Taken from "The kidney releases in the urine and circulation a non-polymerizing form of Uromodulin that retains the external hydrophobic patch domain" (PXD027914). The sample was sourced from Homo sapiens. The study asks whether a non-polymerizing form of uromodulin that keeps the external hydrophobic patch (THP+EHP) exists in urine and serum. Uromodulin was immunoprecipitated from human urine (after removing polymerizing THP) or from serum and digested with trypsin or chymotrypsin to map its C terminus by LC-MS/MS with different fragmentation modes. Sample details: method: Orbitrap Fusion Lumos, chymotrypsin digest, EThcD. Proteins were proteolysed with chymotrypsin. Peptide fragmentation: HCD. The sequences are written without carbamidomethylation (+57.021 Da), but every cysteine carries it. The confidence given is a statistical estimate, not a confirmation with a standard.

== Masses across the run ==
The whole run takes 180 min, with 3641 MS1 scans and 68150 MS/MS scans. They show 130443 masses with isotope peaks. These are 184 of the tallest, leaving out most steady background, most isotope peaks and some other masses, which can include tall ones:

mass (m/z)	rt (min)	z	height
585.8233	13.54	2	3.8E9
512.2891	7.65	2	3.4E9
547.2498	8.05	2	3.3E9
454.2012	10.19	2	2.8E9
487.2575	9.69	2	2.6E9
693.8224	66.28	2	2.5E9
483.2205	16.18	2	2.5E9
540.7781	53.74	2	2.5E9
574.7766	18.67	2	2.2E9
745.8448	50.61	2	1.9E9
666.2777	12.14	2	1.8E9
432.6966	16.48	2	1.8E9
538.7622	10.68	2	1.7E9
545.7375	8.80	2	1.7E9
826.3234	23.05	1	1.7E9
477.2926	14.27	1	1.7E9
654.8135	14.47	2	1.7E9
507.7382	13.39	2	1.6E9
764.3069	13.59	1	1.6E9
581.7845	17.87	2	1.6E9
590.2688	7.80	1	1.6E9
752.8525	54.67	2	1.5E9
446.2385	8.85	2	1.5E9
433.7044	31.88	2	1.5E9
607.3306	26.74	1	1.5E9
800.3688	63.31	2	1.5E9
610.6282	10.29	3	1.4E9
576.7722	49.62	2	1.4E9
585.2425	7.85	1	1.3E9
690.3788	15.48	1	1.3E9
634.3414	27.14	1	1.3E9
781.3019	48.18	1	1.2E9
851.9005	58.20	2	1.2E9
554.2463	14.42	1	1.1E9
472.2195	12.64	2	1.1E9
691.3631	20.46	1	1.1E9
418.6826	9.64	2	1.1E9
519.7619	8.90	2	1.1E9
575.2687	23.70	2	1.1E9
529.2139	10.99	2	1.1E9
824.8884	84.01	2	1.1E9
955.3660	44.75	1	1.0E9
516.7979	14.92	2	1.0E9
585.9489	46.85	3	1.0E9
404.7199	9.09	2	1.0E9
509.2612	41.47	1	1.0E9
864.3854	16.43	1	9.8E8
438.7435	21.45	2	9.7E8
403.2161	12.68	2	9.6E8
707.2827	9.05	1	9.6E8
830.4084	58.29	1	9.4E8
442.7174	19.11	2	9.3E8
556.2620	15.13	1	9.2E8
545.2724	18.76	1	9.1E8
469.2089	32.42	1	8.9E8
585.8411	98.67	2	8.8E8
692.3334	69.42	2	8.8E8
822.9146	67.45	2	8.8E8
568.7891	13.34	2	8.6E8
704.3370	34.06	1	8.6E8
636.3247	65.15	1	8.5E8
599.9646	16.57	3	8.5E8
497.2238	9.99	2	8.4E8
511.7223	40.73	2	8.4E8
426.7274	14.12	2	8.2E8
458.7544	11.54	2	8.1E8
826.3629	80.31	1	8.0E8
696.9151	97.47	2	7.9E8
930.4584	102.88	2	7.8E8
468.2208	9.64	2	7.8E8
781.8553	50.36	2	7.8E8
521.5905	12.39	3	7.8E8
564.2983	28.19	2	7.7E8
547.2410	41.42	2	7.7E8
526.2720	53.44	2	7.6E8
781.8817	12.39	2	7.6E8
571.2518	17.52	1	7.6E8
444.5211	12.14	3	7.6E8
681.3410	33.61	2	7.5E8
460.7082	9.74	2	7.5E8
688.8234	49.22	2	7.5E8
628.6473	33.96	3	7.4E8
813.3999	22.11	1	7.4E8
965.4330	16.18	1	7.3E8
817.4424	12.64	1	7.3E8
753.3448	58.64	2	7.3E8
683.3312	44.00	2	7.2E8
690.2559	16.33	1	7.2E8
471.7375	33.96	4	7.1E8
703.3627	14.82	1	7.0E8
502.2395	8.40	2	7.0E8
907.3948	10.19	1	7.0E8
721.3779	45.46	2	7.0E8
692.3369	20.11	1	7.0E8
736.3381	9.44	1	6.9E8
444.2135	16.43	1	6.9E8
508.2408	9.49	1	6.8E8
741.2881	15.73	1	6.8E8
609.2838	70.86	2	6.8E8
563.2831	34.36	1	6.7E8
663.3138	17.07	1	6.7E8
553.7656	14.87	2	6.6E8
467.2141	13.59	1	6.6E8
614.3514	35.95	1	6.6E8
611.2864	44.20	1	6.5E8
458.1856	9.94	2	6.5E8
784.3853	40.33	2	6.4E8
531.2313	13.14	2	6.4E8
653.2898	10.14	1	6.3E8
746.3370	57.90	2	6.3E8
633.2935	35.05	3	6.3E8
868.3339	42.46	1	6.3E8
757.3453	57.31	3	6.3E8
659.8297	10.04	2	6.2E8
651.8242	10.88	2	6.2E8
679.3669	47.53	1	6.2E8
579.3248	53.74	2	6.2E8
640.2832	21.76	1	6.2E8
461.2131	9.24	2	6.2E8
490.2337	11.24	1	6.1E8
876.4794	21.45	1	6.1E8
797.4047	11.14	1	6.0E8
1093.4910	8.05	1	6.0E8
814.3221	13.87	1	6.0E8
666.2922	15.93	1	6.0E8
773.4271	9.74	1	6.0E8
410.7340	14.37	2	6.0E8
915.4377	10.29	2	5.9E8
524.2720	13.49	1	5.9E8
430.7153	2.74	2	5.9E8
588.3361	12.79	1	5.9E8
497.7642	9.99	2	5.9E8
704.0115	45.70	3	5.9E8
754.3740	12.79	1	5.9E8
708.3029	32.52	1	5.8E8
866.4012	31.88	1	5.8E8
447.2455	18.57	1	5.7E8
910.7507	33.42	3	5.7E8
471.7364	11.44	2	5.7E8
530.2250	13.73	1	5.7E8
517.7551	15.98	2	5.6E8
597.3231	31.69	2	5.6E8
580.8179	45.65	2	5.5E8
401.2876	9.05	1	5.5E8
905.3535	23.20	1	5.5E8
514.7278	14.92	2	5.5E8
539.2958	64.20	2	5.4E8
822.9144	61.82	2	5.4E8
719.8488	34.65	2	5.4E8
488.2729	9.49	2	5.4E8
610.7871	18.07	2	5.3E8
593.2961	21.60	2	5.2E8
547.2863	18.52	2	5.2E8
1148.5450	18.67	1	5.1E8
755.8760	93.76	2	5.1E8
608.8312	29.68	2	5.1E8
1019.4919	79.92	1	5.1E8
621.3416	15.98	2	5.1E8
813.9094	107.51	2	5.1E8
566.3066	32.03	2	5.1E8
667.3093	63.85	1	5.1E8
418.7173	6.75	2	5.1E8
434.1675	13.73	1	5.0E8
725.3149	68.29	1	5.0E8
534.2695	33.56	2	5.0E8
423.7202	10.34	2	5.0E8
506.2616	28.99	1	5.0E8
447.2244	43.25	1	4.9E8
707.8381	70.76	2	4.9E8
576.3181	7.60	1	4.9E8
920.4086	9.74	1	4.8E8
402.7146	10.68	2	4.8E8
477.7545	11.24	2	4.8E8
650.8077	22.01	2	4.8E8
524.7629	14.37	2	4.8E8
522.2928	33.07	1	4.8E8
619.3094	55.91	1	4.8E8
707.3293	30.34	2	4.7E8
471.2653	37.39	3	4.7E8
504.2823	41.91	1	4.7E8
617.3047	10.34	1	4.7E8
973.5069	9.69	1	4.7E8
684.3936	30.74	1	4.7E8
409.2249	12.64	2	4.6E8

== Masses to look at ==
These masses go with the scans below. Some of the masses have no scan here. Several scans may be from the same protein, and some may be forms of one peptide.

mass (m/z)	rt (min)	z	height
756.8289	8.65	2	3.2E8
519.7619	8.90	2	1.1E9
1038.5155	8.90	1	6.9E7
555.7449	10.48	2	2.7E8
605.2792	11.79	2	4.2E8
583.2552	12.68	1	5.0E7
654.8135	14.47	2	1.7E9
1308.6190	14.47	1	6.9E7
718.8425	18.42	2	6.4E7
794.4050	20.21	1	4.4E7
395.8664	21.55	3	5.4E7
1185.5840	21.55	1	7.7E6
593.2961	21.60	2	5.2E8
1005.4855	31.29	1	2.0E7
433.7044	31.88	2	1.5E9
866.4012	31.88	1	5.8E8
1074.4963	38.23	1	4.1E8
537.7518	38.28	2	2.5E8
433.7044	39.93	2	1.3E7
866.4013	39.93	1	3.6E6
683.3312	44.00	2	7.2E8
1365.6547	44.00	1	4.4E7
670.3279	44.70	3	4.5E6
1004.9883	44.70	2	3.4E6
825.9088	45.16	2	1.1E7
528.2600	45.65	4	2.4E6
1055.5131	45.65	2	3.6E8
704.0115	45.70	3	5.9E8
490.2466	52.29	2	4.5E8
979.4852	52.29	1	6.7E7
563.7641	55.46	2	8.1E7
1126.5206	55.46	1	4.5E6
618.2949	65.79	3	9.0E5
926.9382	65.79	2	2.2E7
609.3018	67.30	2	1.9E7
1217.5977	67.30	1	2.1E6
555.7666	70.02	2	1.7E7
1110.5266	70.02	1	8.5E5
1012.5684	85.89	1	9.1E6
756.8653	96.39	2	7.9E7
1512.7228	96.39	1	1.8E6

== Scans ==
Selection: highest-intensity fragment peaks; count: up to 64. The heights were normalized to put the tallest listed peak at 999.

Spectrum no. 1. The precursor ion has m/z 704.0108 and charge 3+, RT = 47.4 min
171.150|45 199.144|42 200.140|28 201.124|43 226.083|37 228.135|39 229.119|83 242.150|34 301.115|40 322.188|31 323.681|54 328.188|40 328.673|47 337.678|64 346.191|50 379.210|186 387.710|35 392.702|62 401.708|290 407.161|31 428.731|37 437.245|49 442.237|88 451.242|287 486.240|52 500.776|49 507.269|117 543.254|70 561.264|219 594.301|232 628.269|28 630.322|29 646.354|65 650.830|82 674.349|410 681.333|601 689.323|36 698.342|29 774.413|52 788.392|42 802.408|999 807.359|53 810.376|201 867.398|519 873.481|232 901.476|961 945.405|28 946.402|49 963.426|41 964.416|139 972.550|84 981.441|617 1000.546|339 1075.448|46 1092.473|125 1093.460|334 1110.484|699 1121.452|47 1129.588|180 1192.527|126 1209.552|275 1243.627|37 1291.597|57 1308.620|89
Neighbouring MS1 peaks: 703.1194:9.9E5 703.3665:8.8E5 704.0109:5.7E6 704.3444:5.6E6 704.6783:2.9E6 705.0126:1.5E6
Peak labels: 322.188 y2 +RF, 379.210 y3 +G, 507.269 y4 +Q, 594.301 y5 +S, 681.333 y6 +S, 810.376 y7 +E, 867.398 y8 +G, 981.441 y9 +N, 1110.484 y10 +E, 1209.552 y11 +V, 1308.620 y12 +V, 561.264 b5, 674.349 b6 +I, 337.678 b6++, 802.408 b7 +Q, 401.708 b7++, 901.476 b8 +V, 451.242 b8++, 1000.546 b9 +V, 500.776 b9++, 1129.588 b10 +E, 1243.627 b11 +N, 650.830 b12++ +G, 963.426 y9-H2O, 964.416 y9-NH3, 1092.473 y10-H2O, 1093.460 y10-NH3, 1192.527 y11-NH3, 1291.597 y12-NH3, 543.254 b5-H2O, 328.673 b6-H2O++, 392.702 b7-H2O++, 442.237 b8-H2O++, 646.354 a6, 774.413 a7, 873.481 a8, 972.550 a9, 698.342 p-NH3+++, 171.150 internal VV-CO, 199.144 internal VV, 200.140 internal QV-CO, 201.124 internal VE-CO, 228.135 internal QV, 229.119 internal VE, 242.150 internal IQ, 301.115 internal ENG, 328.188 internal VVE
Proposed sequence: TRDSTIQVVENGESSQGRF (99%)
From: Uromodulin (UMOD, P07911)

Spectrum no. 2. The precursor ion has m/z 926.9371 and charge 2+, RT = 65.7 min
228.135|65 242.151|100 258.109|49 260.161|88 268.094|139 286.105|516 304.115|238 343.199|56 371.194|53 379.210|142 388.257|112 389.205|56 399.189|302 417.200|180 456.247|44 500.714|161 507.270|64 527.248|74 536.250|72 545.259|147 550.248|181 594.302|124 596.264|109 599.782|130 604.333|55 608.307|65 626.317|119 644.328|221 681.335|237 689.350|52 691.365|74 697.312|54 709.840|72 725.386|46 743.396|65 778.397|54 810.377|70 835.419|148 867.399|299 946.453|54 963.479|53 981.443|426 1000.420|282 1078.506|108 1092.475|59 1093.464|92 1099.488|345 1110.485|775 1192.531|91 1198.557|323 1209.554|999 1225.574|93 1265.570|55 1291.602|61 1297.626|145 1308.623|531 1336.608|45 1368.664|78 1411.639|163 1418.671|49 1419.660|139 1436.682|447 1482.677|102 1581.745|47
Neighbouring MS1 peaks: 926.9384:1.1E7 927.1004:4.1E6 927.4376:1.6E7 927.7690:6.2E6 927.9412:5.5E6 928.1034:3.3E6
Against scan 1, this peptide measures about 257.15 Da lighter. Recurring here: that scan's y5, y6, y7, y8, y9, y10, y11 and y12. Moved by the same mass: that scan's b5 to 304.115 (b3 here), b6 to 417.200 (b4 here), b7 to 545.259 (b5 here), b8 to 644.328 (b6 here), b9 to 743.396 (b7 here).
Peak labels: 379.210 y3 +GRF, 507.270 y4 +Q, 594.302 y5 +S, 681.335 y6 +S, 810.377 y7 +E, 867.399 y8 +G, 981.443 y9 +N, 1110.485 y10 +E, 1209.554 y11 +V, 1308.623 y12 +V, 1436.682 y13 +Q, 304.115 b3 +DST, 417.200 b4 +I, 545.259 b5 +Q, 644.328 b6 +V, 743.396 b7 +V, 1092.475 y10-H2O, 1093.464 y10-NH3, 1192.531 y11-NH3, 1291.602 y12-NH3, 1418.671 y13-H2O, 1419.660 y13-NH3, 709.840 y13-H2O++, 286.105 b3-H2O, 399.189 b4-H2O, 527.248 b5-H2O, 626.317 b6-H2O, 725.386 b7-H2O, 389.205 a4, 228.135 internal QV, 242.151 internal IQ, 343.199 internal TIQ, 456.247 internal QVVE
Proposed sequence: DSTIQVVENGESSQGRF (99%)
From: Uromodulin (UMOD, P07911)

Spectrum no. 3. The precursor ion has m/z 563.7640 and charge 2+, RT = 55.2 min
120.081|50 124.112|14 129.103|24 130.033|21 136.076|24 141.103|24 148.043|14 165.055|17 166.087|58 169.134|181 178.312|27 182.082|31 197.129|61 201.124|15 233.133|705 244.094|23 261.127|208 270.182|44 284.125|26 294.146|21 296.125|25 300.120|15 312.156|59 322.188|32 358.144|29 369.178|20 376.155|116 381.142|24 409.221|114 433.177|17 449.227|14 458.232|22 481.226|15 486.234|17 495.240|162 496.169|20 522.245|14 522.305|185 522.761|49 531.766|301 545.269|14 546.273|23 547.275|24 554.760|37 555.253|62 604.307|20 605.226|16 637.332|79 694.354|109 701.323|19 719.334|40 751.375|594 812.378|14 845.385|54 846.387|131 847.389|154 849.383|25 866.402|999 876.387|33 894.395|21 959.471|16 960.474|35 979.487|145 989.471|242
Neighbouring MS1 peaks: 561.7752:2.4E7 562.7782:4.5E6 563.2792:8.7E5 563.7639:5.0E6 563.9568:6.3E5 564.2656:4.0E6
Peak labels: 166.087 y1 +F, 322.188 y2 +R, 409.221 y3 +S, 522.305 y4 +L, 637.332 y5 +D, 694.354 y6 +G, 751.375 y7 +G, 866.402 y8 +D, 979.487 y9 +L, 261.127 b2 +M[+15.9949]L, 376.155 b3 +D, 433.177 b4 +G, 605.226 b6 +GD, 481.226 b9++ +LSR, 849.383 y8-NH3, 197.129 b2-CH4SO, 312.156 b3-CH4SO, 358.144 b3-H2O, 369.178 b4-CH4SO, 233.133 a2, 531.766 p-CH4SO++, 554.760 p-H2O++, 555.253 p-NH3++, 201.124 internal LS, 120.081 imm F
Proposed sequence: M[+15.9949]LDGGDLSRF (99%)
From: Uromodulin (UMOD, P07911)

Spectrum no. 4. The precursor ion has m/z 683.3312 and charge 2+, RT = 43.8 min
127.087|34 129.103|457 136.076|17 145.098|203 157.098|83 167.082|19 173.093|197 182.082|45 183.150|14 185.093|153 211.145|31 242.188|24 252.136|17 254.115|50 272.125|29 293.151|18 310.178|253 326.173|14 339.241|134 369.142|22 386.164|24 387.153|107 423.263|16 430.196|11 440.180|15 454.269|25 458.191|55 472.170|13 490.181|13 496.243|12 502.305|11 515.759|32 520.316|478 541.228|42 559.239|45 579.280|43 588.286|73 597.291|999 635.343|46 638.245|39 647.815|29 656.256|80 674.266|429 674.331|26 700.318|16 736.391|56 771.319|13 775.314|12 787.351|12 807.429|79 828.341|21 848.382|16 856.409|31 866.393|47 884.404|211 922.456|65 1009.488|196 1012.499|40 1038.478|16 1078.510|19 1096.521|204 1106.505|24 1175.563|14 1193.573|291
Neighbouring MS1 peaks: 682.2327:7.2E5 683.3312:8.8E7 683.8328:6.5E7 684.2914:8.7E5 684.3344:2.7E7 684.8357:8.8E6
Peak labels: 182.082 y1 +Y, 310.178 y2 +K, 423.263 y3 +L, 520.316 y4 +P, 635.343 y5 +D, 736.391 y6 +T, 807.429 y7 +A, 922.456 y8 +N[+0.9840], 1009.488 y9 +S, 1096.521 y10 +S, 1193.573 y11 +P, 597.291 y11++, 647.815 y12++ +T, 173.093 b2 +AT, 559.239 b6, 293.151 y2-NH3, 502.305 y4-H2O, 496.243 y9-H2O++, 1078.510 y10-H2O, 1175.563 y11-H2O, 588.286 y11-H2O++, 252.136 b3-H2O, 541.228 b6-H2O, 828.341 b9-H2O, 1038.478 b11-H2O, 145.098 a2, 674.331 p-H2O++, 157.098 internal PS-CO, 167.082 internal PS-H2O, 183.150 internal PL-CO, 185.093 internal PS, 211.145 internal PL, 242.188 internal LK, 254.115 internal PSS-H2O, 272.125 internal PSS, 326.173 internal DPL, 339.241 internal PLK, 387.153 internal PSSN[+0.9840], 454.269 internal DPLK, 458.191 internal PSSN[+0.9840]A, 136.076 imm Y
Proposed sequence: ATPSSN[+0.9840]ATDPLKY (99%)
From: Uromodulin (UMOD, P07911)

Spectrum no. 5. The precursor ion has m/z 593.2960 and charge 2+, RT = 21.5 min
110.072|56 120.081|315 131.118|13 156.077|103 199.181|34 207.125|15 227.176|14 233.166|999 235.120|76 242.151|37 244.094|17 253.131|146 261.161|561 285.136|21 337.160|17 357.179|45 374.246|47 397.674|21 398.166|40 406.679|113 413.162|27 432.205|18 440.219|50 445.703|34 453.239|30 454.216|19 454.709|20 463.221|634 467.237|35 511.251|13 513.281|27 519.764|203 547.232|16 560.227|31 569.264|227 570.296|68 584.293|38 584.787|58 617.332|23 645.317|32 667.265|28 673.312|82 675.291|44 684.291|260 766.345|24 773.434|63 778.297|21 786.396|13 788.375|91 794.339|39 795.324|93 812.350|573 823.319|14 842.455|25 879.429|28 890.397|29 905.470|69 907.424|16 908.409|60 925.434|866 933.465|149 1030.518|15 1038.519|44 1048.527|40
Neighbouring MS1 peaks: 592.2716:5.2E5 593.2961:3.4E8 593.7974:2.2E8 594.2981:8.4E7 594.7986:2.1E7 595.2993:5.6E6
Peak labels: 156.077 y1 +H, 253.131 y2 +P, 413.162 y3 +C, 569.264 y4 +R, 285.136 y4++, 684.291 y5 +D, 812.350 y6 +Q, 406.679 y6++, 925.434 y7 +I, 463.221 y7++, 1038.519 y8 +I, 519.764 y8++, 261.161 b2 +FI, 374.246 b3 +I, 617.332 b5 +QD, 773.434 b6 +R, 933.465 b7 +C, 467.237 b7++, 1030.518 b8 +P, 235.120 y2-H2O, 667.265 y5-NH3, 794.339 y6-H2O, 795.324 y6-NH3, 397.674 y6-H2O++, 398.166 y6-NH3++, 907.424 y7-H2O, 908.409 y7-NH3, 454.216 y7-H2O++, 454.709 y7-NH3++, 511.251 y8-NH3++, 233.166 a2, 905.470 a7, 584.293 p-H2O++, 584.787 p-NH3++, 199.181 internal II-CO, 227.176 internal II, 242.151 internal IQ, 244.094 internal QD, 357.179 internal IQD, 513.281 internal IQDR, 560.227 internal QDRC, 110.072 imm H, 120.081 imm F
Proposed sequence: FIIQDRCPH (99%)
From: Uromodulin (UMOD, P07911)

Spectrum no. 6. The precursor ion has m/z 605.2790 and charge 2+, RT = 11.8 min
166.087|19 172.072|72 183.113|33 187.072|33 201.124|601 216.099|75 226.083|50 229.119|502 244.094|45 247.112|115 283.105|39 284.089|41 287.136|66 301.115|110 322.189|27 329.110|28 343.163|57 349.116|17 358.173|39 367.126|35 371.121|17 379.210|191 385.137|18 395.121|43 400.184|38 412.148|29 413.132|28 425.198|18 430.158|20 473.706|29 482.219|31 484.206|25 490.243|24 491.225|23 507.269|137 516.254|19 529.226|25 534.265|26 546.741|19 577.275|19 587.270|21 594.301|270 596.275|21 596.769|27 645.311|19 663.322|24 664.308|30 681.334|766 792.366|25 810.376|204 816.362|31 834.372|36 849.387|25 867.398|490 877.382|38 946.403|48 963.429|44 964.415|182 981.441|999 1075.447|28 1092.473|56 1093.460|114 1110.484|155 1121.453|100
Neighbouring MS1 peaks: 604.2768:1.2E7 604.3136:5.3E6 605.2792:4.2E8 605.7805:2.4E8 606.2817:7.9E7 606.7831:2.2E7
Against scan 2, the neutral mass is about 643.32 Da lighter. Recurring here: that scan's y3, y4, y5, y6, y7, y8, y9 and y10.
Peak labels: 166.087 y1 +F, 322.189 y2 +R, 379.210 y3 +G, 507.269 y4 +Q, 594.301 y5 +S, 681.334 y6 +S, 810.376 y7 +E, 867.398 y8 +G, 981.441 y9 +N, 491.225 y9++, 1110.484 y10 +E, 229.119 b2 +VE, 343.163 b3 +N, 400.184 b4 +G, 529.226 b5 +E, 490.243 y4-NH3, 577.275 y5-NH3, 663.322 y6-H2O, 664.308 y6-NH3, 792.366 y7-H2O, 849.387 y8-H2O, 425.198 y8-H2O++, 963.429 y9-H2O, 964.415 y9-NH3, 482.219 y9-H2O++, 1092.473 y10-H2O, 1093.460 y10-NH3, 546.741 y10-H2O++, 201.124 a2, 596.275 p-H2O++, 596.769 p-NH3++, 172.072 internal NG, 187.072 internal GE, 216.099 internal SQ, 226.083 internal EN-H2O, 244.094 internal EN, 283.105 internal ENG-H2O, 301.115 internal ENG, 430.158 internal ENGE
Proposed sequence: VENGESSQGRF (99%)
From: Uromodulin (UMOD, P07911)

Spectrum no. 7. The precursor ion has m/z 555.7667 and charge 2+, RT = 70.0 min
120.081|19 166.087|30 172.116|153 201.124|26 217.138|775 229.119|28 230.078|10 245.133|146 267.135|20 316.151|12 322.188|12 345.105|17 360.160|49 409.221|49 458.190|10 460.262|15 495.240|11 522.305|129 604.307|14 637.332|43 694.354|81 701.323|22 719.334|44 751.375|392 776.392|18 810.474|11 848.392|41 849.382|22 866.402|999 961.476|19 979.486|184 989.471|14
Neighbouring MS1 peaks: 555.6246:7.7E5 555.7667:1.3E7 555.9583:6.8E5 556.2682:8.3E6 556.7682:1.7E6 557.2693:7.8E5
Relative to scan 3, the neutral mass is about 15.99 Da lighter. The peaks in common include that scan's y2, y3, y4, y5, y6, y7, y8 and y9. Shifted by that mass: scan 3's b2 to 245.133, b3 to 360.160.
Peak labels: 166.087 y1 +F, 322.188 y2 +R, 409.221 y3 +S, 522.305 y4 +L, 637.332 y5 +D, 694.354 y6 +G, 751.375 y7 +G, 866.402 y8 +D, 979.486 y9 +L, 245.133 b2 +ML, 360.160 b3 +D, 848.392 y8-H2O, 849.382 y8-NH3, 961.476 y9-H2O, 217.138 a2, 201.124 internal LS, 229.119 internal LD, 230.078 internal DGG, 316.151 internal DLS, 345.105 internal DGGD, 120.081 imm F
Proposed sequence: MLDGGDLSRF (99%)
From: Uromodulin (UMOD, P07911)

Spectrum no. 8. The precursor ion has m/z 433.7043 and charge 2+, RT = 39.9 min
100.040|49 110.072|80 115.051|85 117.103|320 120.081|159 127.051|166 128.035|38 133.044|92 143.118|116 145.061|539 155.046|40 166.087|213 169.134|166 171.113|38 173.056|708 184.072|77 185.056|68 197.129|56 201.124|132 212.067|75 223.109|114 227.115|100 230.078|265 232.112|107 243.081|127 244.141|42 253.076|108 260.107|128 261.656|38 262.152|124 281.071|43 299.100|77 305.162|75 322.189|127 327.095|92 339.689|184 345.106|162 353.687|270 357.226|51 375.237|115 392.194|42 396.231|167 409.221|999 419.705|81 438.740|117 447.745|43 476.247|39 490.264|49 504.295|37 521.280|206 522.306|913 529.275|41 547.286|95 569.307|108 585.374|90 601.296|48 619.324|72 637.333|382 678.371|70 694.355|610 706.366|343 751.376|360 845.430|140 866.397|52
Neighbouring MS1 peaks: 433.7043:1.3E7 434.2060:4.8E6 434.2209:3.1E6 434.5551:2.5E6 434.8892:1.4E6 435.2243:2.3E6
Compared with scan 7, the neutral mass is about 244.12 Da lighter. Shared peaks include scan 7's y1, y2, y3, y4, y5, y6 and y7.
Peak labels: 166.087 y1 +F, 322.189 y2 +R, 409.221 y3 +S, 522.306 y4 +L, 261.656 y4++, 637.333 y5 +D, 694.355 y6 +G, 751.376 y7 +G, 173.056 b2 +DG, 230.078 b3 +G, 345.106 b4 +D, 305.162 y2-NH3, 392.194 y3-NH3, 504.295 y4-H2O, 619.324 y5-H2O, 155.046 b2-H2O, 212.067 b3-H2O, 327.095 b4-H2O, 145.061 a2, 115.051 internal GG, 201.124 internal LS, 244.141 internal SR, 357.226 internal LSR, 120.081 imm F
Proposed sequence: DGGDLSRF (99%)
From: Uromodulin (UMOD, P07911)

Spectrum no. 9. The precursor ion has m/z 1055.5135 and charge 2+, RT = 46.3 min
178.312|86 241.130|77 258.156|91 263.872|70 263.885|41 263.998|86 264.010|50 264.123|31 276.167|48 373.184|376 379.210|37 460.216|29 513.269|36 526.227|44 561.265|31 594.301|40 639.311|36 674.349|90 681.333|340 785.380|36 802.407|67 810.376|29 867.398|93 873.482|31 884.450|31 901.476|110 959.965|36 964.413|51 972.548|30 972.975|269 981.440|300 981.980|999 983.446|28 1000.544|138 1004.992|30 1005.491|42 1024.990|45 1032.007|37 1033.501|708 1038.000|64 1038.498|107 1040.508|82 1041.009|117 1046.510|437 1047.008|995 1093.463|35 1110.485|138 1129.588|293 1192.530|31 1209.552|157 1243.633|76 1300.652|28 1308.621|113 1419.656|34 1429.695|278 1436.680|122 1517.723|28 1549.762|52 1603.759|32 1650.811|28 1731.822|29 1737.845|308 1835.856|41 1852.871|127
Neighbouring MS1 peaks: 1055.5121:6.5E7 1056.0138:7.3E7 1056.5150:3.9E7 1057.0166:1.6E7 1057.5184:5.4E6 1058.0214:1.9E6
Same neutral mass as scan 1, at another charge. Recurring here: scan 1's y5, y6, y7, y8, y9, y10, y11 and y12.
Peak labels: 379.210 y3 +GRF, 594.301 y5 +SQ, 681.333 y6 +S, 810.376 y7 +E, 867.398 y8 +G, 981.440 y9 +N, 1110.485 y10 +E, 1209.552 y11 +V, 1308.621 y12 +V, 1436.680 y13 +Q, 1549.762 y14 +I, 1650.811 y15 +T, 1737.845 y16 +S, 1852.871 y17 +D, 1004.992 y18++ +R, 258.156 b2 +TR, 373.184 b3 +D, 460.216 b4 +S, 561.265 b5 +T, 674.349 b6 +I, 802.407 b7 +Q, 901.476 b8 +V, 1000.544 b9 +V, 1129.588 b10 +E, 1243.633 b11 +N, 1300.652 b12 +G, 1429.695 b13 +E, 1603.759 b15 +SS, 1731.822 b16 +Q, 972.975 b18++ +GR, 964.413 y9-NH3, 1093.463 y10-NH3, 1192.530 y11-NH3, 1419.656 y13-NH3, 1835.856 y17-NH3, 241.130 b2-NH3, 785.380 b7-NH3, 884.450 b8-NH3, 873.482 a8, 972.548 a9, 1046.510 p-H2O++, 1047.008 p-NH3++, 1005.491 y18++ isotope
Proposed sequence: TRDSTIQVVENGESSQGRF (99%)
From: Uromodulin (UMOD, P07911)

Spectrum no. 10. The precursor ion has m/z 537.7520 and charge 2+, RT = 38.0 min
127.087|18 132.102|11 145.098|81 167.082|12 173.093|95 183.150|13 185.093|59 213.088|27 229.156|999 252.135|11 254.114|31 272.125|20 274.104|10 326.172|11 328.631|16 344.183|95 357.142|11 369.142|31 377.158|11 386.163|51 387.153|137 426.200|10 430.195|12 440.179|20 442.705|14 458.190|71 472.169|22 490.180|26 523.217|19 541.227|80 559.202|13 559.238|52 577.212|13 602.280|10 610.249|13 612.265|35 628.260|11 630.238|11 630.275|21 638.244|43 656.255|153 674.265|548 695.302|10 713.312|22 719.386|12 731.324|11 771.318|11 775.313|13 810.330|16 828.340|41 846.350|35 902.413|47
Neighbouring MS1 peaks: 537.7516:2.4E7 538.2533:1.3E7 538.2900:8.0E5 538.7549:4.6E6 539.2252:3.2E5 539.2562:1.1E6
Against scan 4, the neutral mass is about 291.16 Da lighter. The peaks in common include scan 4's b2 and b6. Shifted by that mass: that scan's y3 to 132.102 (y1 here), y4 to 229.156 (y2 here), y5 to 344.183 (y3 here), y11 to 902.413 (y9 here).
Peak labels: 132.102 y1 +L, 229.156 y2 +P, 344.183 y3 +D, 902.413 y9, 173.093 b2 +AT, 559.238 b6, 630.275 b7 +A, 731.324 b8 +T, 846.350 b9 +D, 326.172 y3-H2O, 252.135 b3-H2O, 426.200 b5-H2O, 541.227 b6-H2O, 612.265 b7-H2O, 713.312 b8-H2O, 828.340 b9-H2O, 145.098 a2, 602.280 a7, 167.082 internal PS-H2O, 185.093 internal PS, 213.088 internal DP, 254.114 internal PSS-H2O, 272.125 internal PSS, 274.104 internal SN[+0.9840]A, 387.153 internal PSSN[+0.9840], 458.190 internal PSSN[+0.9840]A
Proposed sequence: ATPSSN[+0.9840]ATDPL (99%)
From: Uromodulin (UMOD, P07911)

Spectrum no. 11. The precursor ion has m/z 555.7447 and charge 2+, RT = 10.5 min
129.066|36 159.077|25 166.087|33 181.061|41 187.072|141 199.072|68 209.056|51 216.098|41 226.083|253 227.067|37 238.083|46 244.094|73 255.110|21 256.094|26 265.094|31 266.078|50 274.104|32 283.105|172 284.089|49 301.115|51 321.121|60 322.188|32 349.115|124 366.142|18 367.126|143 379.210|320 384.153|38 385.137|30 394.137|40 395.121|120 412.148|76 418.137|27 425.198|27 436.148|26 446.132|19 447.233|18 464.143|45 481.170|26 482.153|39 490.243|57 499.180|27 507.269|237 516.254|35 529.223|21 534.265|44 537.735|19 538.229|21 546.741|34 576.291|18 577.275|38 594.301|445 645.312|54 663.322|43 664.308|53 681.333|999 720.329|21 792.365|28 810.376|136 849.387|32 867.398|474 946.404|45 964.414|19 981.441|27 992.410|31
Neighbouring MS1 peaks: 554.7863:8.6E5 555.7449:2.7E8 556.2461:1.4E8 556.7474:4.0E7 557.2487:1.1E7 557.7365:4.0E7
Against scan 6, the neutral mass is about 99.07 Da lighter. Shared peaks include scan 6's y2, y3, y4, y5, y6, y7, y8 and y9. Shifted by that mass: scan 6's b3 to 244.094 (b2 here), b4 to 301.115 (b3 here).
Peak labels: 166.087 y1 +F, 322.188 y2 +R, 379.210 y3 +G, 507.269 y4 +Q, 594.301 y5 +S, 681.333 y6 +S, 810.376 y7 +E, 867.398 y8 +G, 981.441 y9 +N, 244.094 b2 +EN, 301.115 b3 +G, 490.243 y4-NH3, 576.291 y5-H2O, 577.275 y5-NH3, 663.322 y6-H2O, 664.308 y6-NH3, 792.365 y7-H2O, 849.387 y8-H2O, 425.198 y8-H2O++, 964.414 y9-NH3, 226.083 b2-H2O, 227.067 b2-NH3, 283.105 b3-H2O, 284.089 b3-NH3, 412.148 b4-H2O, 499.180 b5-H2O, 216.098 a2, 546.741 p-H2O++, 159.077 internal GE-CO, 187.072 internal GE, 256.094 internal GES-H2O, 274.104 internal GES
Proposed sequence: ENGESSQGRF (99%)
From: Uromodulin (UMOD, P07911)

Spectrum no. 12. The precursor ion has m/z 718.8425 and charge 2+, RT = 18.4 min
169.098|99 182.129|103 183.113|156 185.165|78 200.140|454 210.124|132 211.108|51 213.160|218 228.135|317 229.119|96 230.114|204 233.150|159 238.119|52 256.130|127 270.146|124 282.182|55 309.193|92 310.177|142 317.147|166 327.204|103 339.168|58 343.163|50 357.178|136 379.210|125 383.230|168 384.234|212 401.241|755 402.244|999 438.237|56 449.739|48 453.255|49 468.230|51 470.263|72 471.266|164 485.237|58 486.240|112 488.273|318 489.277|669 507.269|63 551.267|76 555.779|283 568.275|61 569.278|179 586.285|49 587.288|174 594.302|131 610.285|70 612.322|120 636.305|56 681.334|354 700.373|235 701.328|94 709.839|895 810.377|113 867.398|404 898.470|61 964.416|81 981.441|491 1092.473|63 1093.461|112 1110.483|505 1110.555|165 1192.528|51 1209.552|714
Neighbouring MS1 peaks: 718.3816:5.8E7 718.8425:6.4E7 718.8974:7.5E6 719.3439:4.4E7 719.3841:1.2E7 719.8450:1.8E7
Relative to scan 6, the neutral mass is about 227.13 Da heavier. The peaks in common include that scan's y3, y4, y5, y6, y7, y8, y9 and y10.
Peak labels: 379.210 y3 +GRF, 507.269 y4 +Q, 594.302 y5 +S, 681.334 y6 +S, 810.377 y7 +E, 867.398 y8 +G, 981.441 y9 +N, 1110.483 y10 +E, 1209.552 y11 +V, 228.135 b2 +QV, 327.204 b3 +V, 636.305 b12++, 964.416 y9-NH3, 1092.473 y10-H2O, 1093.461 y10-NH3, 1192.528 y11-NH3, 210.124 b2-H2O, 211.108 b2-NH3, 309.193 b3-H2O, 310.177 b3-NH3, 438.237 b4-H2O, 610.285 b6-NH3, 200.140 a2, 709.839 p-H2O++, 229.119 internal VE, 343.163 internal VEN
Proposed sequence: QVVENGESSQGRF (99%)
From: Uromodulin (UMOD, P07911)

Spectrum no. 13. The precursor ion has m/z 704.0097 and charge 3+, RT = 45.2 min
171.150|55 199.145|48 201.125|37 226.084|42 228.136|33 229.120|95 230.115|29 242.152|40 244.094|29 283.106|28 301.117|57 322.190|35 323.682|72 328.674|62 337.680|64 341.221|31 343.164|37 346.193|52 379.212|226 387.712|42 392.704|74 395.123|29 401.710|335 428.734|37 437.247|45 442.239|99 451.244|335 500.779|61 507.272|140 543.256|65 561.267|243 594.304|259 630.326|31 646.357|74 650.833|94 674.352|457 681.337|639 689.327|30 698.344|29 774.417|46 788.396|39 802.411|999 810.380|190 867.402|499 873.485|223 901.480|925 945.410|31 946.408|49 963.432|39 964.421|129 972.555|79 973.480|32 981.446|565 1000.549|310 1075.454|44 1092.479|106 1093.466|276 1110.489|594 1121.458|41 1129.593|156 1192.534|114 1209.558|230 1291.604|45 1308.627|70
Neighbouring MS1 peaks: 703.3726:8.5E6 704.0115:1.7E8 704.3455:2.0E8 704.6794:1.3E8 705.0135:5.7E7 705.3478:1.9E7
The same precursor as scan 1, but 2 min earlier. The peaks in common include that scan's y5, y6, y7, y8, y9, y10, y11 and y12.
Peak labels: 322.190 y2 +RF, 379.212 y3 +G, 507.272 y4 +Q, 594.304 y5 +S, 681.337 y6 +S, 810.380 y7 +E, 867.402 y8 +G, 981.446 y9 +N, 1110.489 y10 +E, 1209.558 y11 +V, 1308.627 y12 +V, 561.267 b5, 674.352 b6 +I, 337.680 b6++, 802.411 b7 +Q, 401.710 b7++, 901.480 b8 +V, 451.244 b8++, 1000.549 b9 +V, 500.779 b9++, 1129.593 b10 +E, 650.833 b12++ +NG, 963.432 y9-H2O, 964.421 y9-NH3, 1092.479 y10-H2O, 1093.466 y10-NH3, 1192.534 y11-NH3, 1291.604 y12-NH3, 543.256 b5-H2O, 328.674 b6-H2O++, 392.704 b7-H2O++, 442.239 b8-H2O++, 646.357 a6, 774.417 a7, 873.485 a8, 972.555 a9, 698.344 p-NH3+++, 171.150 internal VV-CO, 199.145 internal VV, 201.125 internal VE-CO, 226.084 internal EN-H2O, 228.136 internal QV, 229.120 internal VE, 242.152 internal IQ, 244.094 internal EN, 283.106 internal ENG-H2O, 301.117 internal ENG, 341.221 internal IQV, 343.164 internal VEN
Proposed sequence: TRDSTIQVVENGESSQGRF (99%)
From: Uromodulin (UMOD, P07911)

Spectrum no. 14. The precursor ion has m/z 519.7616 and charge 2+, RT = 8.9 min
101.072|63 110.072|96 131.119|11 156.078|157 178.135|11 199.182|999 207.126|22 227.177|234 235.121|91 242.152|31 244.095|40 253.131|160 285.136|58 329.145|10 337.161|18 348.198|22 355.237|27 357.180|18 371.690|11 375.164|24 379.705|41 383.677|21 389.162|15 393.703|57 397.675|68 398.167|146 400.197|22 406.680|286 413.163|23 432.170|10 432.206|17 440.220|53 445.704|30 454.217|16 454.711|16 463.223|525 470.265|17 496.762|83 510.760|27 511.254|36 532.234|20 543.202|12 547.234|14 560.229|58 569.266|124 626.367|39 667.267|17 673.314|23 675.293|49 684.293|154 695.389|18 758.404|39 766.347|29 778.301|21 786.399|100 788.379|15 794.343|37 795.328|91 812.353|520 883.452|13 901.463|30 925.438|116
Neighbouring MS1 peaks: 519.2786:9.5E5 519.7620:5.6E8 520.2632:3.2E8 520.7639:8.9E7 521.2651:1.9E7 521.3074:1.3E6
Against scan 5, the neutral mass is about 147.07 Da lighter. The peaks in common include that scan's y3, y4, y4++, y5, y6, y6++, y7 and y7++. Shifted by that mass, divided by the ion's charge: scan 5's b3 to 227.177 (b2 here), b5 to 470.265 (b4 here), b6 to 626.367 (b5 here), b7 to 786.399 (b6 here), b7++ to 393.703 (b6++ here).
Peak labels: 156.078 y1 +H, 253.131 y2 +P, 413.163 y3 +C, 569.266 y4 +R, 285.136 y4++, 684.293 y5 +D, 812.353 y6 +Q, 406.680 y6++, 925.438 y7 +I, 463.223 y7++, 227.177 b2 +II, 355.237 b3 +Q, 470.265 b4 +D, 626.367 b5 +R, 786.399 b6 +C, 393.703 b6++, 883.452 b7 +P, 235.121 y2-H2O, 667.267 y5-NH3, 794.343 y6-H2O, 795.328 y6-NH3, 397.675 y6-H2O++, 398.167 y6-NH3++, 454.217 y7-H2O++, 454.711 y7-NH3++, 199.182 a2, 758.404 a6, 510.760 p-H2O++, 511.254 p-NH3++, 242.152 internal IQ, 244.095 internal QD, 357.180 internal IQD, 400.197 internal QDR, 432.170 internal DRC, 560.229 internal QDRC, 101.072 imm Q, 110.072 imm H
Proposed sequence: IIQDRCPH (99%)
From: Uromodulin (UMOD, P07911)

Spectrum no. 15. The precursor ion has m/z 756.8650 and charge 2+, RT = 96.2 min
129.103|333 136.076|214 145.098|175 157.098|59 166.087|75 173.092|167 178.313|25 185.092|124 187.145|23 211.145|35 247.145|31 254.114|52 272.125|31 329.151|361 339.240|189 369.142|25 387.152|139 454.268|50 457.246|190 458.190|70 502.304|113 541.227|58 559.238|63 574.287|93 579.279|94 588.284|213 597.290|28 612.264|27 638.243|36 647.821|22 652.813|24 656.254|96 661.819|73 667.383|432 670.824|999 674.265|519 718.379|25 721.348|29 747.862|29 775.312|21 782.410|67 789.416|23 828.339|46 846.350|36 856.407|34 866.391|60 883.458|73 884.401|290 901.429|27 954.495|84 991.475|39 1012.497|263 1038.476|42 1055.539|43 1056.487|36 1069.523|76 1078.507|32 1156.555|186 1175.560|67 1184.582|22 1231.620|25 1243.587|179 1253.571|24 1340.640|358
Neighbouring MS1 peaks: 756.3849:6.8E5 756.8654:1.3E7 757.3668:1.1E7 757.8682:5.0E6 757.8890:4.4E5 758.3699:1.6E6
Compared with scan 4, the neutral mass is about 147.07 Da heavier. Recurring here: that scan's b2 and b6. Moved by the same mass: that scan's y1 to 329.151 (y2 here), y2 to 457.246 (y3 here), y4 to 667.383 (y5 here), y5 to 782.410 (y6 here), y6 to 883.458 (y7 here).
Peak labels: 166.087 y1 +F, 329.151 y2 +Y, 457.246 y3 +K, 667.383 y5 +PL, 782.410 y6 +D, 883.458 y7 +T, 954.495 y8 +A, 1069.523 y9 +N[+0.9840], 1156.555 y10 +S, 1243.587 y11 +S, 1340.640 y12 +P, 670.824 y12++, 721.348 y13++ +T, 173.092 b2 +AT, 559.238 b6, 846.350 b9 +ATD, 1056.487 b11 +PL, 1184.582 b12 +K, 661.819 y12-H2O++, 541.227 b6-H2O, 612.264 b7-H2O, 828.339 b9-H2O, 1038.476 b11-H2O, 145.098 a2, 747.862 p-H2O++, 157.098 internal PS-CO, 185.092 internal PS, 211.145 internal PL, 254.114 internal PSS-H2O, 272.125 internal PSS, 339.240 internal PLK, 387.152 internal PSSN[+0.9840], 454.268 internal DPLK, 458.190 internal PSSN[+0.9840]A, 502.304 internal PLKY, 136.076 imm Y
Proposed sequence: ATPSSN[+0.9840]ATDPLKYF (99%)
From: Uromodulin (UMOD, P07911)

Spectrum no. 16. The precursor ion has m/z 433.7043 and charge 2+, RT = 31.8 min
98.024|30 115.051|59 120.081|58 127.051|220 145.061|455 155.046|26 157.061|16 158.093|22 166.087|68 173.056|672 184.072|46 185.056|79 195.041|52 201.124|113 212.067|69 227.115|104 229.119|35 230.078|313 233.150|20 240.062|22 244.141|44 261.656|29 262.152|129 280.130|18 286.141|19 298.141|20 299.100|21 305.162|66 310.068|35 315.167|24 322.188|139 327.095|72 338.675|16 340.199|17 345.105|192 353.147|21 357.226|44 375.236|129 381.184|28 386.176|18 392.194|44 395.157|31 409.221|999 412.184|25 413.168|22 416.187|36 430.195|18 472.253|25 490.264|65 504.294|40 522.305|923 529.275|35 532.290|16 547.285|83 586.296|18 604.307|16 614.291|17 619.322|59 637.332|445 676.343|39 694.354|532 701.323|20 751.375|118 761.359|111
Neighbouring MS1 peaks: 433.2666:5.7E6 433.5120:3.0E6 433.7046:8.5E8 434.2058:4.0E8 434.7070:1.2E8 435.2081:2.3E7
Same precursor as scan 8, but 8 min earlier. Recurring here: scan 8's y1, y2, y3, y4, y4++, y5, y6 and y7.
Peak labels: 166.087 y1 +F, 322.188 y2 +R, 409.221 y3 +S, 522.305 y4 +L, 261.656 y4++, 637.332 y5 +D, 694.354 y6 +G, 751.375 y7 +G, 173.056 b2 +DG, 230.078 b3 +G, 345.105 b4 +D, 701.323 b7 +LSR, 305.162 y2-NH3, 392.194 y3-NH3, 504.294 y4-H2O, 619.322 y5-H2O, 676.343 y6-H2O, 338.675 y6-H2O++, 155.046 b2-H2O, 212.067 b3-H2O, 327.095 b4-H2O, 145.061 a2, 115.051 internal GG, 201.124 internal LS, 229.119 internal DL, 244.141 internal SR, 286.141 internal GDL, 357.226 internal LSR, 472.253 internal DLSR, 120.081 imm F
Proposed sequence: DGGDLSRF (99%)
From: Uromodulin (UMOD, P07911)

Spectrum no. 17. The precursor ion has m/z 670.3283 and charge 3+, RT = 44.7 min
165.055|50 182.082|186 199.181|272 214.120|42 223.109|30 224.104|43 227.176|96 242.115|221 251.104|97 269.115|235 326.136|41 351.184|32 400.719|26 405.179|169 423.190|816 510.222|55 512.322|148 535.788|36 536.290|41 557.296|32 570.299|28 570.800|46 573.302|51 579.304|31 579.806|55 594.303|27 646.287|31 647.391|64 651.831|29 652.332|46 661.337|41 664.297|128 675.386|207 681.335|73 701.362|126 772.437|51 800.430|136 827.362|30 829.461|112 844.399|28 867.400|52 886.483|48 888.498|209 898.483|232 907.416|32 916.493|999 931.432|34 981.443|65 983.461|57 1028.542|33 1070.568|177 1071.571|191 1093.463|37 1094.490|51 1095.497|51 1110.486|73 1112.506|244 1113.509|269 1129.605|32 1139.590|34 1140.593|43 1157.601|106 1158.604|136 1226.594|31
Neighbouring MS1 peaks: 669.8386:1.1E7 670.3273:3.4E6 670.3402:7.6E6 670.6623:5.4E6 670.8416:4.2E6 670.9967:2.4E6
Relative to scan 13, this peptide measures about 101.04 Da lighter. Recurring here: that scan's y5, y6, y8, y9 and y10. Moved by the same mass, divided by the ion's charge: scan 13's b6 to 573.302 (b5 here), b7 to 701.362 (b6 here), b7++ to 351.184 (b6++ here), b8 to 800.430 (b7 here), b8++ to 400.719 (b7++ here).
Peak labels: 594.303 y5, 681.335 y6 +S, 867.400 y8 +GE, 981.443 y9 +N, 1110.486 y10 +E, 573.302 b5, 701.362 b6 +Q, 351.184 b6++, 800.430 b7 +V, 400.719 b7++, 1028.542 b9 +VE, 844.399 b16++, 1093.463 y10-NH3, 772.437 a7
Proposed sequence: RDSTIQVVENGESSQGRF (90%)
From: Uromodulin (UMOD, P07911)

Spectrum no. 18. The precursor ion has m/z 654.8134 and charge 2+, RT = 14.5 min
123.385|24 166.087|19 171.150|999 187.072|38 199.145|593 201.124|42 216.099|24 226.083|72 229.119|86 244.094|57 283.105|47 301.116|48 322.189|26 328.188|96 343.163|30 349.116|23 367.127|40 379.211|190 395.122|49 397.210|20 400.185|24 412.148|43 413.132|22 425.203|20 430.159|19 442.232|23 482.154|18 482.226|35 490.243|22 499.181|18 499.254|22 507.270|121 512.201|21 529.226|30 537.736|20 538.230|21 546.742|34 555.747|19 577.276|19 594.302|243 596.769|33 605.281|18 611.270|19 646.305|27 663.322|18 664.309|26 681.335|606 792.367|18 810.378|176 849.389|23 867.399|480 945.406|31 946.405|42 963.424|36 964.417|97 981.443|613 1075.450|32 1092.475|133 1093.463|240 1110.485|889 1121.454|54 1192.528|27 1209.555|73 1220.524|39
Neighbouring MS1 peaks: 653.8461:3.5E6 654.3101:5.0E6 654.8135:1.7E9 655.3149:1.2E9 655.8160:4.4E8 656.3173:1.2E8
Relative to scan 6, this peptide measures about 99.07 Da heavier. Recurring here: that scan's y3, y4, y5, y6, y7, y8, y9 and y10. Moved by the same mass: scan 6's b2 to 328.188 (b3 here), b3 to 442.232 (b4 here), b4 to 499.254 (b5 here).
Peak labels: 166.087 y1 +F, 322.189 y2 +R, 379.211 y3 +G, 507.270 y4 +Q, 594.302 y5 +S, 681.335 y6 +S, 810.378 y7 +E, 867.399 y8 +G, 981.443 y9 +N, 1110.485 y10 +E, 555.747 y10++, 1209.555 y11 +V, 605.281 y11++, 199.145 b2 +VV, 328.188 b3 +E, 442.232 b4 +N, 499.254 b5 +G, 490.243 y4-NH3, 577.276 y5-NH3, 663.322 y6-H2O, 664.309 y6-NH3, 792.367 y7-H2O, 849.389 y8-H2O, 963.424 y9-H2O, 964.417 y9-NH3, 1092.475 y10-H2O, 1093.463 y10-NH3, 546.742 y10-H2O++, 1192.528 y11-NH3, 596.769 y11-NH3++, 425.203 b4-NH3, 482.226 b5-NH3, 611.270 b6-NH3, 171.150 a2, 646.305 p-NH3++, 187.072 internal GE, 201.124 internal VE-CO, 216.099 internal SQ, 226.083 internal EN-H2O, 229.119 internal VE, 244.094 internal EN, 283.105 internal ENG-H2O, 301.116 internal ENG, 343.163 internal VEN, 400.185 internal VENG, 430.159 internal ENGE
Proposed sequence: VVENGESSQGRF (99%)
From: Uromodulin (UMOD, P07911)

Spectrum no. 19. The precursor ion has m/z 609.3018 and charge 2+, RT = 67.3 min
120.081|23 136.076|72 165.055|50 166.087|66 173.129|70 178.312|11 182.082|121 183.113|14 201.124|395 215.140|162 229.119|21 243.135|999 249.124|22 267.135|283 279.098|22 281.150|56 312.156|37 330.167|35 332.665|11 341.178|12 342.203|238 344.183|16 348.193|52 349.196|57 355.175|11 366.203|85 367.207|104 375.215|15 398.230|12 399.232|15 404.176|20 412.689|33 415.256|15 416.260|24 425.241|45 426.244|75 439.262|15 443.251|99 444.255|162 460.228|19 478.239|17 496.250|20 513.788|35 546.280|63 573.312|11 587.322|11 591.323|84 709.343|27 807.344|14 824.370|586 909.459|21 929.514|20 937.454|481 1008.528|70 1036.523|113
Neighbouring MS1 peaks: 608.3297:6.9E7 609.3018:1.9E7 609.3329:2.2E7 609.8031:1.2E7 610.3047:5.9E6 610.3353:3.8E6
Peak labels: 182.082 y1 +Y, 281.150 y2 +V, 375.215 b3 +RFA, 546.280 b5 +GN, 709.343 b6 +Y, 355.175 b6++, 824.370 b7 +D, 412.689 b7++, 937.454 b8 +L, 1036.523 b9 +V, 807.344 b7-NH3, 404.176 b7-NH3++, 460.228 b8-H2O++, 909.459 a8, 1008.528 a9, 120.081 imm F, 136.076 imm Y
Proposed sequence: RFAGNYDLVY (98%)
From: Uromodulin (UMOD, P07911)

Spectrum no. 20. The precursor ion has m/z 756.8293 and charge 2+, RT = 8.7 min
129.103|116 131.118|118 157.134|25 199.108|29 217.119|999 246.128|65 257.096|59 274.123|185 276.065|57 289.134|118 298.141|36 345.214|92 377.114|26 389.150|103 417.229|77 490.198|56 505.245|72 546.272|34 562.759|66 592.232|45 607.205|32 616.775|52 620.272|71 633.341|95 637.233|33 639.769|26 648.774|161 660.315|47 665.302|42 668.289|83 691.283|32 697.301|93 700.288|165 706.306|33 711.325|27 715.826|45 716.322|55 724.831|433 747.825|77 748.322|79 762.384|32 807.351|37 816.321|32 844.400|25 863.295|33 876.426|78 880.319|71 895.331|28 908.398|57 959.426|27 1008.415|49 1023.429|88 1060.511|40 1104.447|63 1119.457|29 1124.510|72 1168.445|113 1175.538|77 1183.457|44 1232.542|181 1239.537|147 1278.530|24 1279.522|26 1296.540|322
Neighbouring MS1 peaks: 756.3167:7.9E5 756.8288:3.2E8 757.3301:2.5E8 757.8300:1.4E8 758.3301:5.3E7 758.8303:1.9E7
Peak labels: 217.119 y2 +PT, 345.214 y3 +K, 505.245 y4 +C, 633.341 y5 +K, 762.384 y6 +E, 876.426 y7 +N, 1124.510 y9 +TM[+15.9949], 562.759 y9++, 1239.537 y10 +D, 620.272 y10++, 700.288 y11++ +C, 274.123 b2 +LC, 389.150 b3 +D, 490.198 b4 +T, 637.233 b5 +M[+15.9949], 880.319 b7 +NE, 1008.415 b8 +K, 1168.445 b9 +C, 1296.540 b10 +K, 648.774 b10++, 697.301 b11++ +P, 199.108 y2-H2O, 1060.511 y9-CH4SO, 1175.538 y10-CH4SO, 668.289 y11-CH4SO++, 691.283 y11-H2O++, 816.321 b7-CH4SO, 863.295 b7-NH3, 1104.447 b9-CH4SO, 1232.542 b10-CH4SO, 1278.530 b10-H2O, 1279.522 b10-NH3, 639.769 b10-H2O++, 246.128 a2, 724.831 p-CH4SO++, 747.825 p-H2O++, 748.322 p-NH3++, 276.065 internal CD, 289.134 internal KC, 377.114 internal CDT, 417.229 internal KCK, 546.272 internal EKCK
Proposed sequence: LCDTM[+15.9949]NEKCKPT (99%)
From: Uromodulin (UMOD, P07911)

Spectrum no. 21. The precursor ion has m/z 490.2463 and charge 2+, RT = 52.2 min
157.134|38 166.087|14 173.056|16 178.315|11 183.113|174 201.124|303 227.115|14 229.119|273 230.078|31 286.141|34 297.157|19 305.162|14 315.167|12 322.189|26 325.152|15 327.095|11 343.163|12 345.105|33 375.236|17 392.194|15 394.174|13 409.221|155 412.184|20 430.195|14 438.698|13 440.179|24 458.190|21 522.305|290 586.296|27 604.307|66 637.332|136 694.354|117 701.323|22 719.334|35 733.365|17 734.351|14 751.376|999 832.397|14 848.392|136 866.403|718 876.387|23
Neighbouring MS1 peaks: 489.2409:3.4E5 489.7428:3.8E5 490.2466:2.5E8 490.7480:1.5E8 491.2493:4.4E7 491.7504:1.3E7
Compared with scan 8, this peptide measures about 113.08 Da heavier. Shared peaks include that scan's y1, y2, y3, y4, y5, y6 and y7. Shifted by that mass: that scan's b2 to 286.141 (b3 here), b3 to 343.163 (b4 here), b4 to 458.190 (b5 here).
Peak labels: 166.087 y1 +F, 322.189 y2 +R, 409.221 y3 +S, 522.305 y4 +L, 637.332 y5 +D, 694.354 y6 +G, 751.376 y7 +G, 866.403 y8 +D, 229.119 b2 +LD, 286.141 b3 +G, 343.163 b4 +G, 458.190 b5 +D, 305.162 y2-NH3, 392.194 y3-NH3, 733.365 y7-H2O, 734.351 y7-NH3, 848.392 y8-H2O, 325.152 b4-H2O, 440.179 b5-H2O, 201.124 a2, 315.167 a4, 430.195 a5, 173.056 internal DG, 230.078 internal DGG, 345.105 internal DGGD
Proposed sequence: LDGGDLSRF (99%)
From: Uromodulin (UMOD, P07911)

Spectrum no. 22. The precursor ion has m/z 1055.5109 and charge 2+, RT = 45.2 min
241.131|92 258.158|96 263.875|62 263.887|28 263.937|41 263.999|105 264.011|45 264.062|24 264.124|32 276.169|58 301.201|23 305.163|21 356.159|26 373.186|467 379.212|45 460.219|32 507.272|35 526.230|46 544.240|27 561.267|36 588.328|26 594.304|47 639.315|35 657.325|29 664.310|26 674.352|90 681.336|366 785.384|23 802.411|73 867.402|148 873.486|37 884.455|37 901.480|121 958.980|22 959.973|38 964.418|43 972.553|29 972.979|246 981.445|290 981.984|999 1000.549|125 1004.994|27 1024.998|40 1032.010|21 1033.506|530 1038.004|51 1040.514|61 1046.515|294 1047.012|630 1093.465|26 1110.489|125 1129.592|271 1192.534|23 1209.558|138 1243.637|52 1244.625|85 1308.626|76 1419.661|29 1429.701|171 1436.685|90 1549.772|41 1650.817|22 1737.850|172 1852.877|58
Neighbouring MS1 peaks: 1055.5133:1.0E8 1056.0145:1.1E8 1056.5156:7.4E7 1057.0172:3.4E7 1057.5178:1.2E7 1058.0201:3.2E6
Same neutral mass as scan 13, in a different charge state and at about the same time. The peaks in common include that scan's y4, y5, y6, y8, y9, y10, y11 and y12.
Peak labels: 379.212 y3 +GRF, 507.272 y4 +Q, 594.304 y5 +S, 681.336 y6 +S, 867.402 y8 +GE, 981.445 y9 +N, 1110.489 y10 +E, 1209.558 y11 +V, 1308.626 y12 +V, 1436.685 y13 +Q, 1549.772 y14 +I, 1650.817 y15 +T, 1737.850 y16 +S, 1852.877 y17 +D, 1004.994 y18++ +R, 258.158 b2 +TR, 373.186 b3 +D, 460.219 b4 +S, 561.267 b5 +T, 674.352 b6 +I, 802.411 b7 +Q, 901.480 b8 +V, 1000.549 b9 +V, 1129.592 b10 +E, 1243.637 b11 +N, 1429.701 b13 +GE, 972.979 b18++, 305.163 y2-NH3, 664.310 y6-NH3, 964.418 y9-NH3, 1093.465 y10-NH3, 1192.534 y11-NH3, 1419.661 y13-NH3, 241.131 b2-NH3, 356.159 b3-NH3, 544.240 b5-NH3, 657.325 b6-NH3, 785.384 b7-NH3, 884.455 b8-NH3, 873.486 a8, 972.553 a9, 1046.515 p-H2O++, 1047.012 p-NH3++
Proposed sequence: TRDSTIQVVENGESSQGRF (99%)
From: Uromodulin (UMOD, P07911)

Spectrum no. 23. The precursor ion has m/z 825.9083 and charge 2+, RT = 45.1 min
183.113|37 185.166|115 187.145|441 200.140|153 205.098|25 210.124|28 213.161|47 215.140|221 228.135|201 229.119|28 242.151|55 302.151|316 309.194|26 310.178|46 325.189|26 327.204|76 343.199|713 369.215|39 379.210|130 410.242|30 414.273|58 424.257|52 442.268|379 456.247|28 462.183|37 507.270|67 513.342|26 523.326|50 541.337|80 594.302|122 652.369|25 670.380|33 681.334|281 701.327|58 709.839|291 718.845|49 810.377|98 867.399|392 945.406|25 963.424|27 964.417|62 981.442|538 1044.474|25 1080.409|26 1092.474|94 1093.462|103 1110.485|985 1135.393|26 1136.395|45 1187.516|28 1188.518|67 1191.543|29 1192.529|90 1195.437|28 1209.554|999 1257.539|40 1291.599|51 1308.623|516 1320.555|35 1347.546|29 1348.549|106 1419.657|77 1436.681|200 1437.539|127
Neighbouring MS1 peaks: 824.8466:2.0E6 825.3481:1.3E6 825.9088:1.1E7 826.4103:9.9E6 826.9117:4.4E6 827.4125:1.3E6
Compared with scan 2, this peptide measures about 202.06 Da lighter. The peaks in common include that scan's y6, y7, y8, y9, y10, y11, y12 and y13. Shifted by that mass: scan 2's b4 to 215.140 (b2 here), b5 to 343.199 (b3 here), b6 to 442.268 (b4 here), b7 to 541.337 (b5 here).
Peak labels: 379.210 y3 +GRF, 507.270 y4 +Q, 594.302 y5 +S, 681.334 y6 +S, 810.377 y7 +E, 867.399 y8 +G, 981.442 y9 +N, 1110.485 y10 +E, 1209.554 y11 +V, 1308.623 y12 +V, 1436.681 y13 +Q, 718.845 y13++, 215.140 b2 +TI, 343.199 b3 +Q, 442.268 b4 +V, 541.337 b5 +V, 670.380 b6 +E, 963.424 y9-H2O, 964.417 y9-NH3, 1092.474 y10-H2O, 1093.462 y10-NH3, 1191.543 y11-H2O, 1192.529 y11-NH3, 1291.599 y12-NH3, 1419.657 y13-NH3, 709.839 y13-H2O++, 325.189 b3-H2O, 424.257 b4-H2O, 523.326 b5-H2O, 652.369 b6-H2O, 187.145 a2, 414.273 a4, 513.342 a5, 200.140 internal QV-CO, 228.135 internal QV, 229.119 internal VE, 242.151 internal IQ, 327.204 internal QVV, 456.247 internal QVVE
Proposed sequence: TIQVVENGESSQGRF (99%)
From: Uromodulin (UMOD, P07911)

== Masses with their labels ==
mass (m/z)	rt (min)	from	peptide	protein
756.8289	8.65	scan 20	LCDTM[+15.9949]NEKCKPT	UMOD
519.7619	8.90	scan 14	IIQDRCPH	UMOD
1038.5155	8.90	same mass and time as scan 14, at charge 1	IIQDRCPH	UMOD
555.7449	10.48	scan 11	ENGESSQGRF	UMOD
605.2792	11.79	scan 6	VENGESSQGRF	UMOD
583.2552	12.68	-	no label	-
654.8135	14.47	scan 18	VVENGESSQGRF	UMOD
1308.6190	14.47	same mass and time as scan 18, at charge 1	VVENGESSQGRF	UMOD
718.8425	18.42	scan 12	QVVENGESSQGRF	UMOD
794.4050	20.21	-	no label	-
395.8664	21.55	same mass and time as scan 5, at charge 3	FIIQDRCPH	UMOD
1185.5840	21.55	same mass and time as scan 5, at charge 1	FIIQDRCPH	UMOD
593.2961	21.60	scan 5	FIIQDRCPH	UMOD
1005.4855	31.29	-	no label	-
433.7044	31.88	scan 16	DGGDLSRF	UMOD
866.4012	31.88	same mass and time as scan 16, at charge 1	DGGDLSRF	UMOD
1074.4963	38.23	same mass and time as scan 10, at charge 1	ATPSSN[+0.9840]ATDPL	UMOD
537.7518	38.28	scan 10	ATPSSN[+0.9840]ATDPL	UMOD
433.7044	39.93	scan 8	DGGDLSRF	UMOD
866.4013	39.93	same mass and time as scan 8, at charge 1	DGGDLSRF	UMOD
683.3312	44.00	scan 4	ATPSSN[+0.9840]ATDPLKY	UMOD
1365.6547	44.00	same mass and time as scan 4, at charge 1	ATPSSN[+0.9840]ATDPLKY	UMOD
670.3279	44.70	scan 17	RDSTIQVVENGESSQGRF	UMOD
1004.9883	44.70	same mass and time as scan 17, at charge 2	RDSTIQVVENGESSQGRF	UMOD
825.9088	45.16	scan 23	TIQVVENGESSQGRF	UMOD
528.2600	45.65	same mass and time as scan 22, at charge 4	TRDSTIQVVENGESSQGRF	UMOD
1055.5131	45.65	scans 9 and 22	TRDSTIQVVENGESSQGRF	UMOD
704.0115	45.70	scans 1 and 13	TRDSTIQVVENGESSQGRF	UMOD
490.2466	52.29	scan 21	LDGGDLSRF	UMOD
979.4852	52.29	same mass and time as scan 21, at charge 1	LDGGDLSRF	UMOD
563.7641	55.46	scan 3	M[+15.9949]LDGGDLSRF	UMOD
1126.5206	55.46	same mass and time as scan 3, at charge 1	M[+15.9949]LDGGDLSRF	UMOD
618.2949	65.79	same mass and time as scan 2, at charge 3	DSTIQVVENGESSQGRF	UMOD
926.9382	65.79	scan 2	DSTIQVVENGESSQGRF	UMOD
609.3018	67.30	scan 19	RFAGNYDLVY	UMOD
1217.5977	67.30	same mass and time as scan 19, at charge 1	RFAGNYDLVY	UMOD
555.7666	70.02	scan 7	MLDGGDLSRF	UMOD
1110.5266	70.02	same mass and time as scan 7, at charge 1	MLDGGDLSRF	UMOD
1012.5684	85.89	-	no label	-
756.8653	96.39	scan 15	ATPSSN[+0.9840]ATDPLKYF	UMOD
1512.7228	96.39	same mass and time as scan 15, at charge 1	ATPSSN[+0.9840]ATDPLKYF	UMOD

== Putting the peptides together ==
- Scans 1, 2, 3, 4, 5, 6, 7, 8, 9, 10, 11, 12, 13, 14, 15, 16, 17, 18, 19, 20, 21, 22 and 23: 18 peptides of Uromodulin (UMOD, P07911). These scans cover residues 490-499, 508-548, 554-563 and 570-581 of its 640 residues.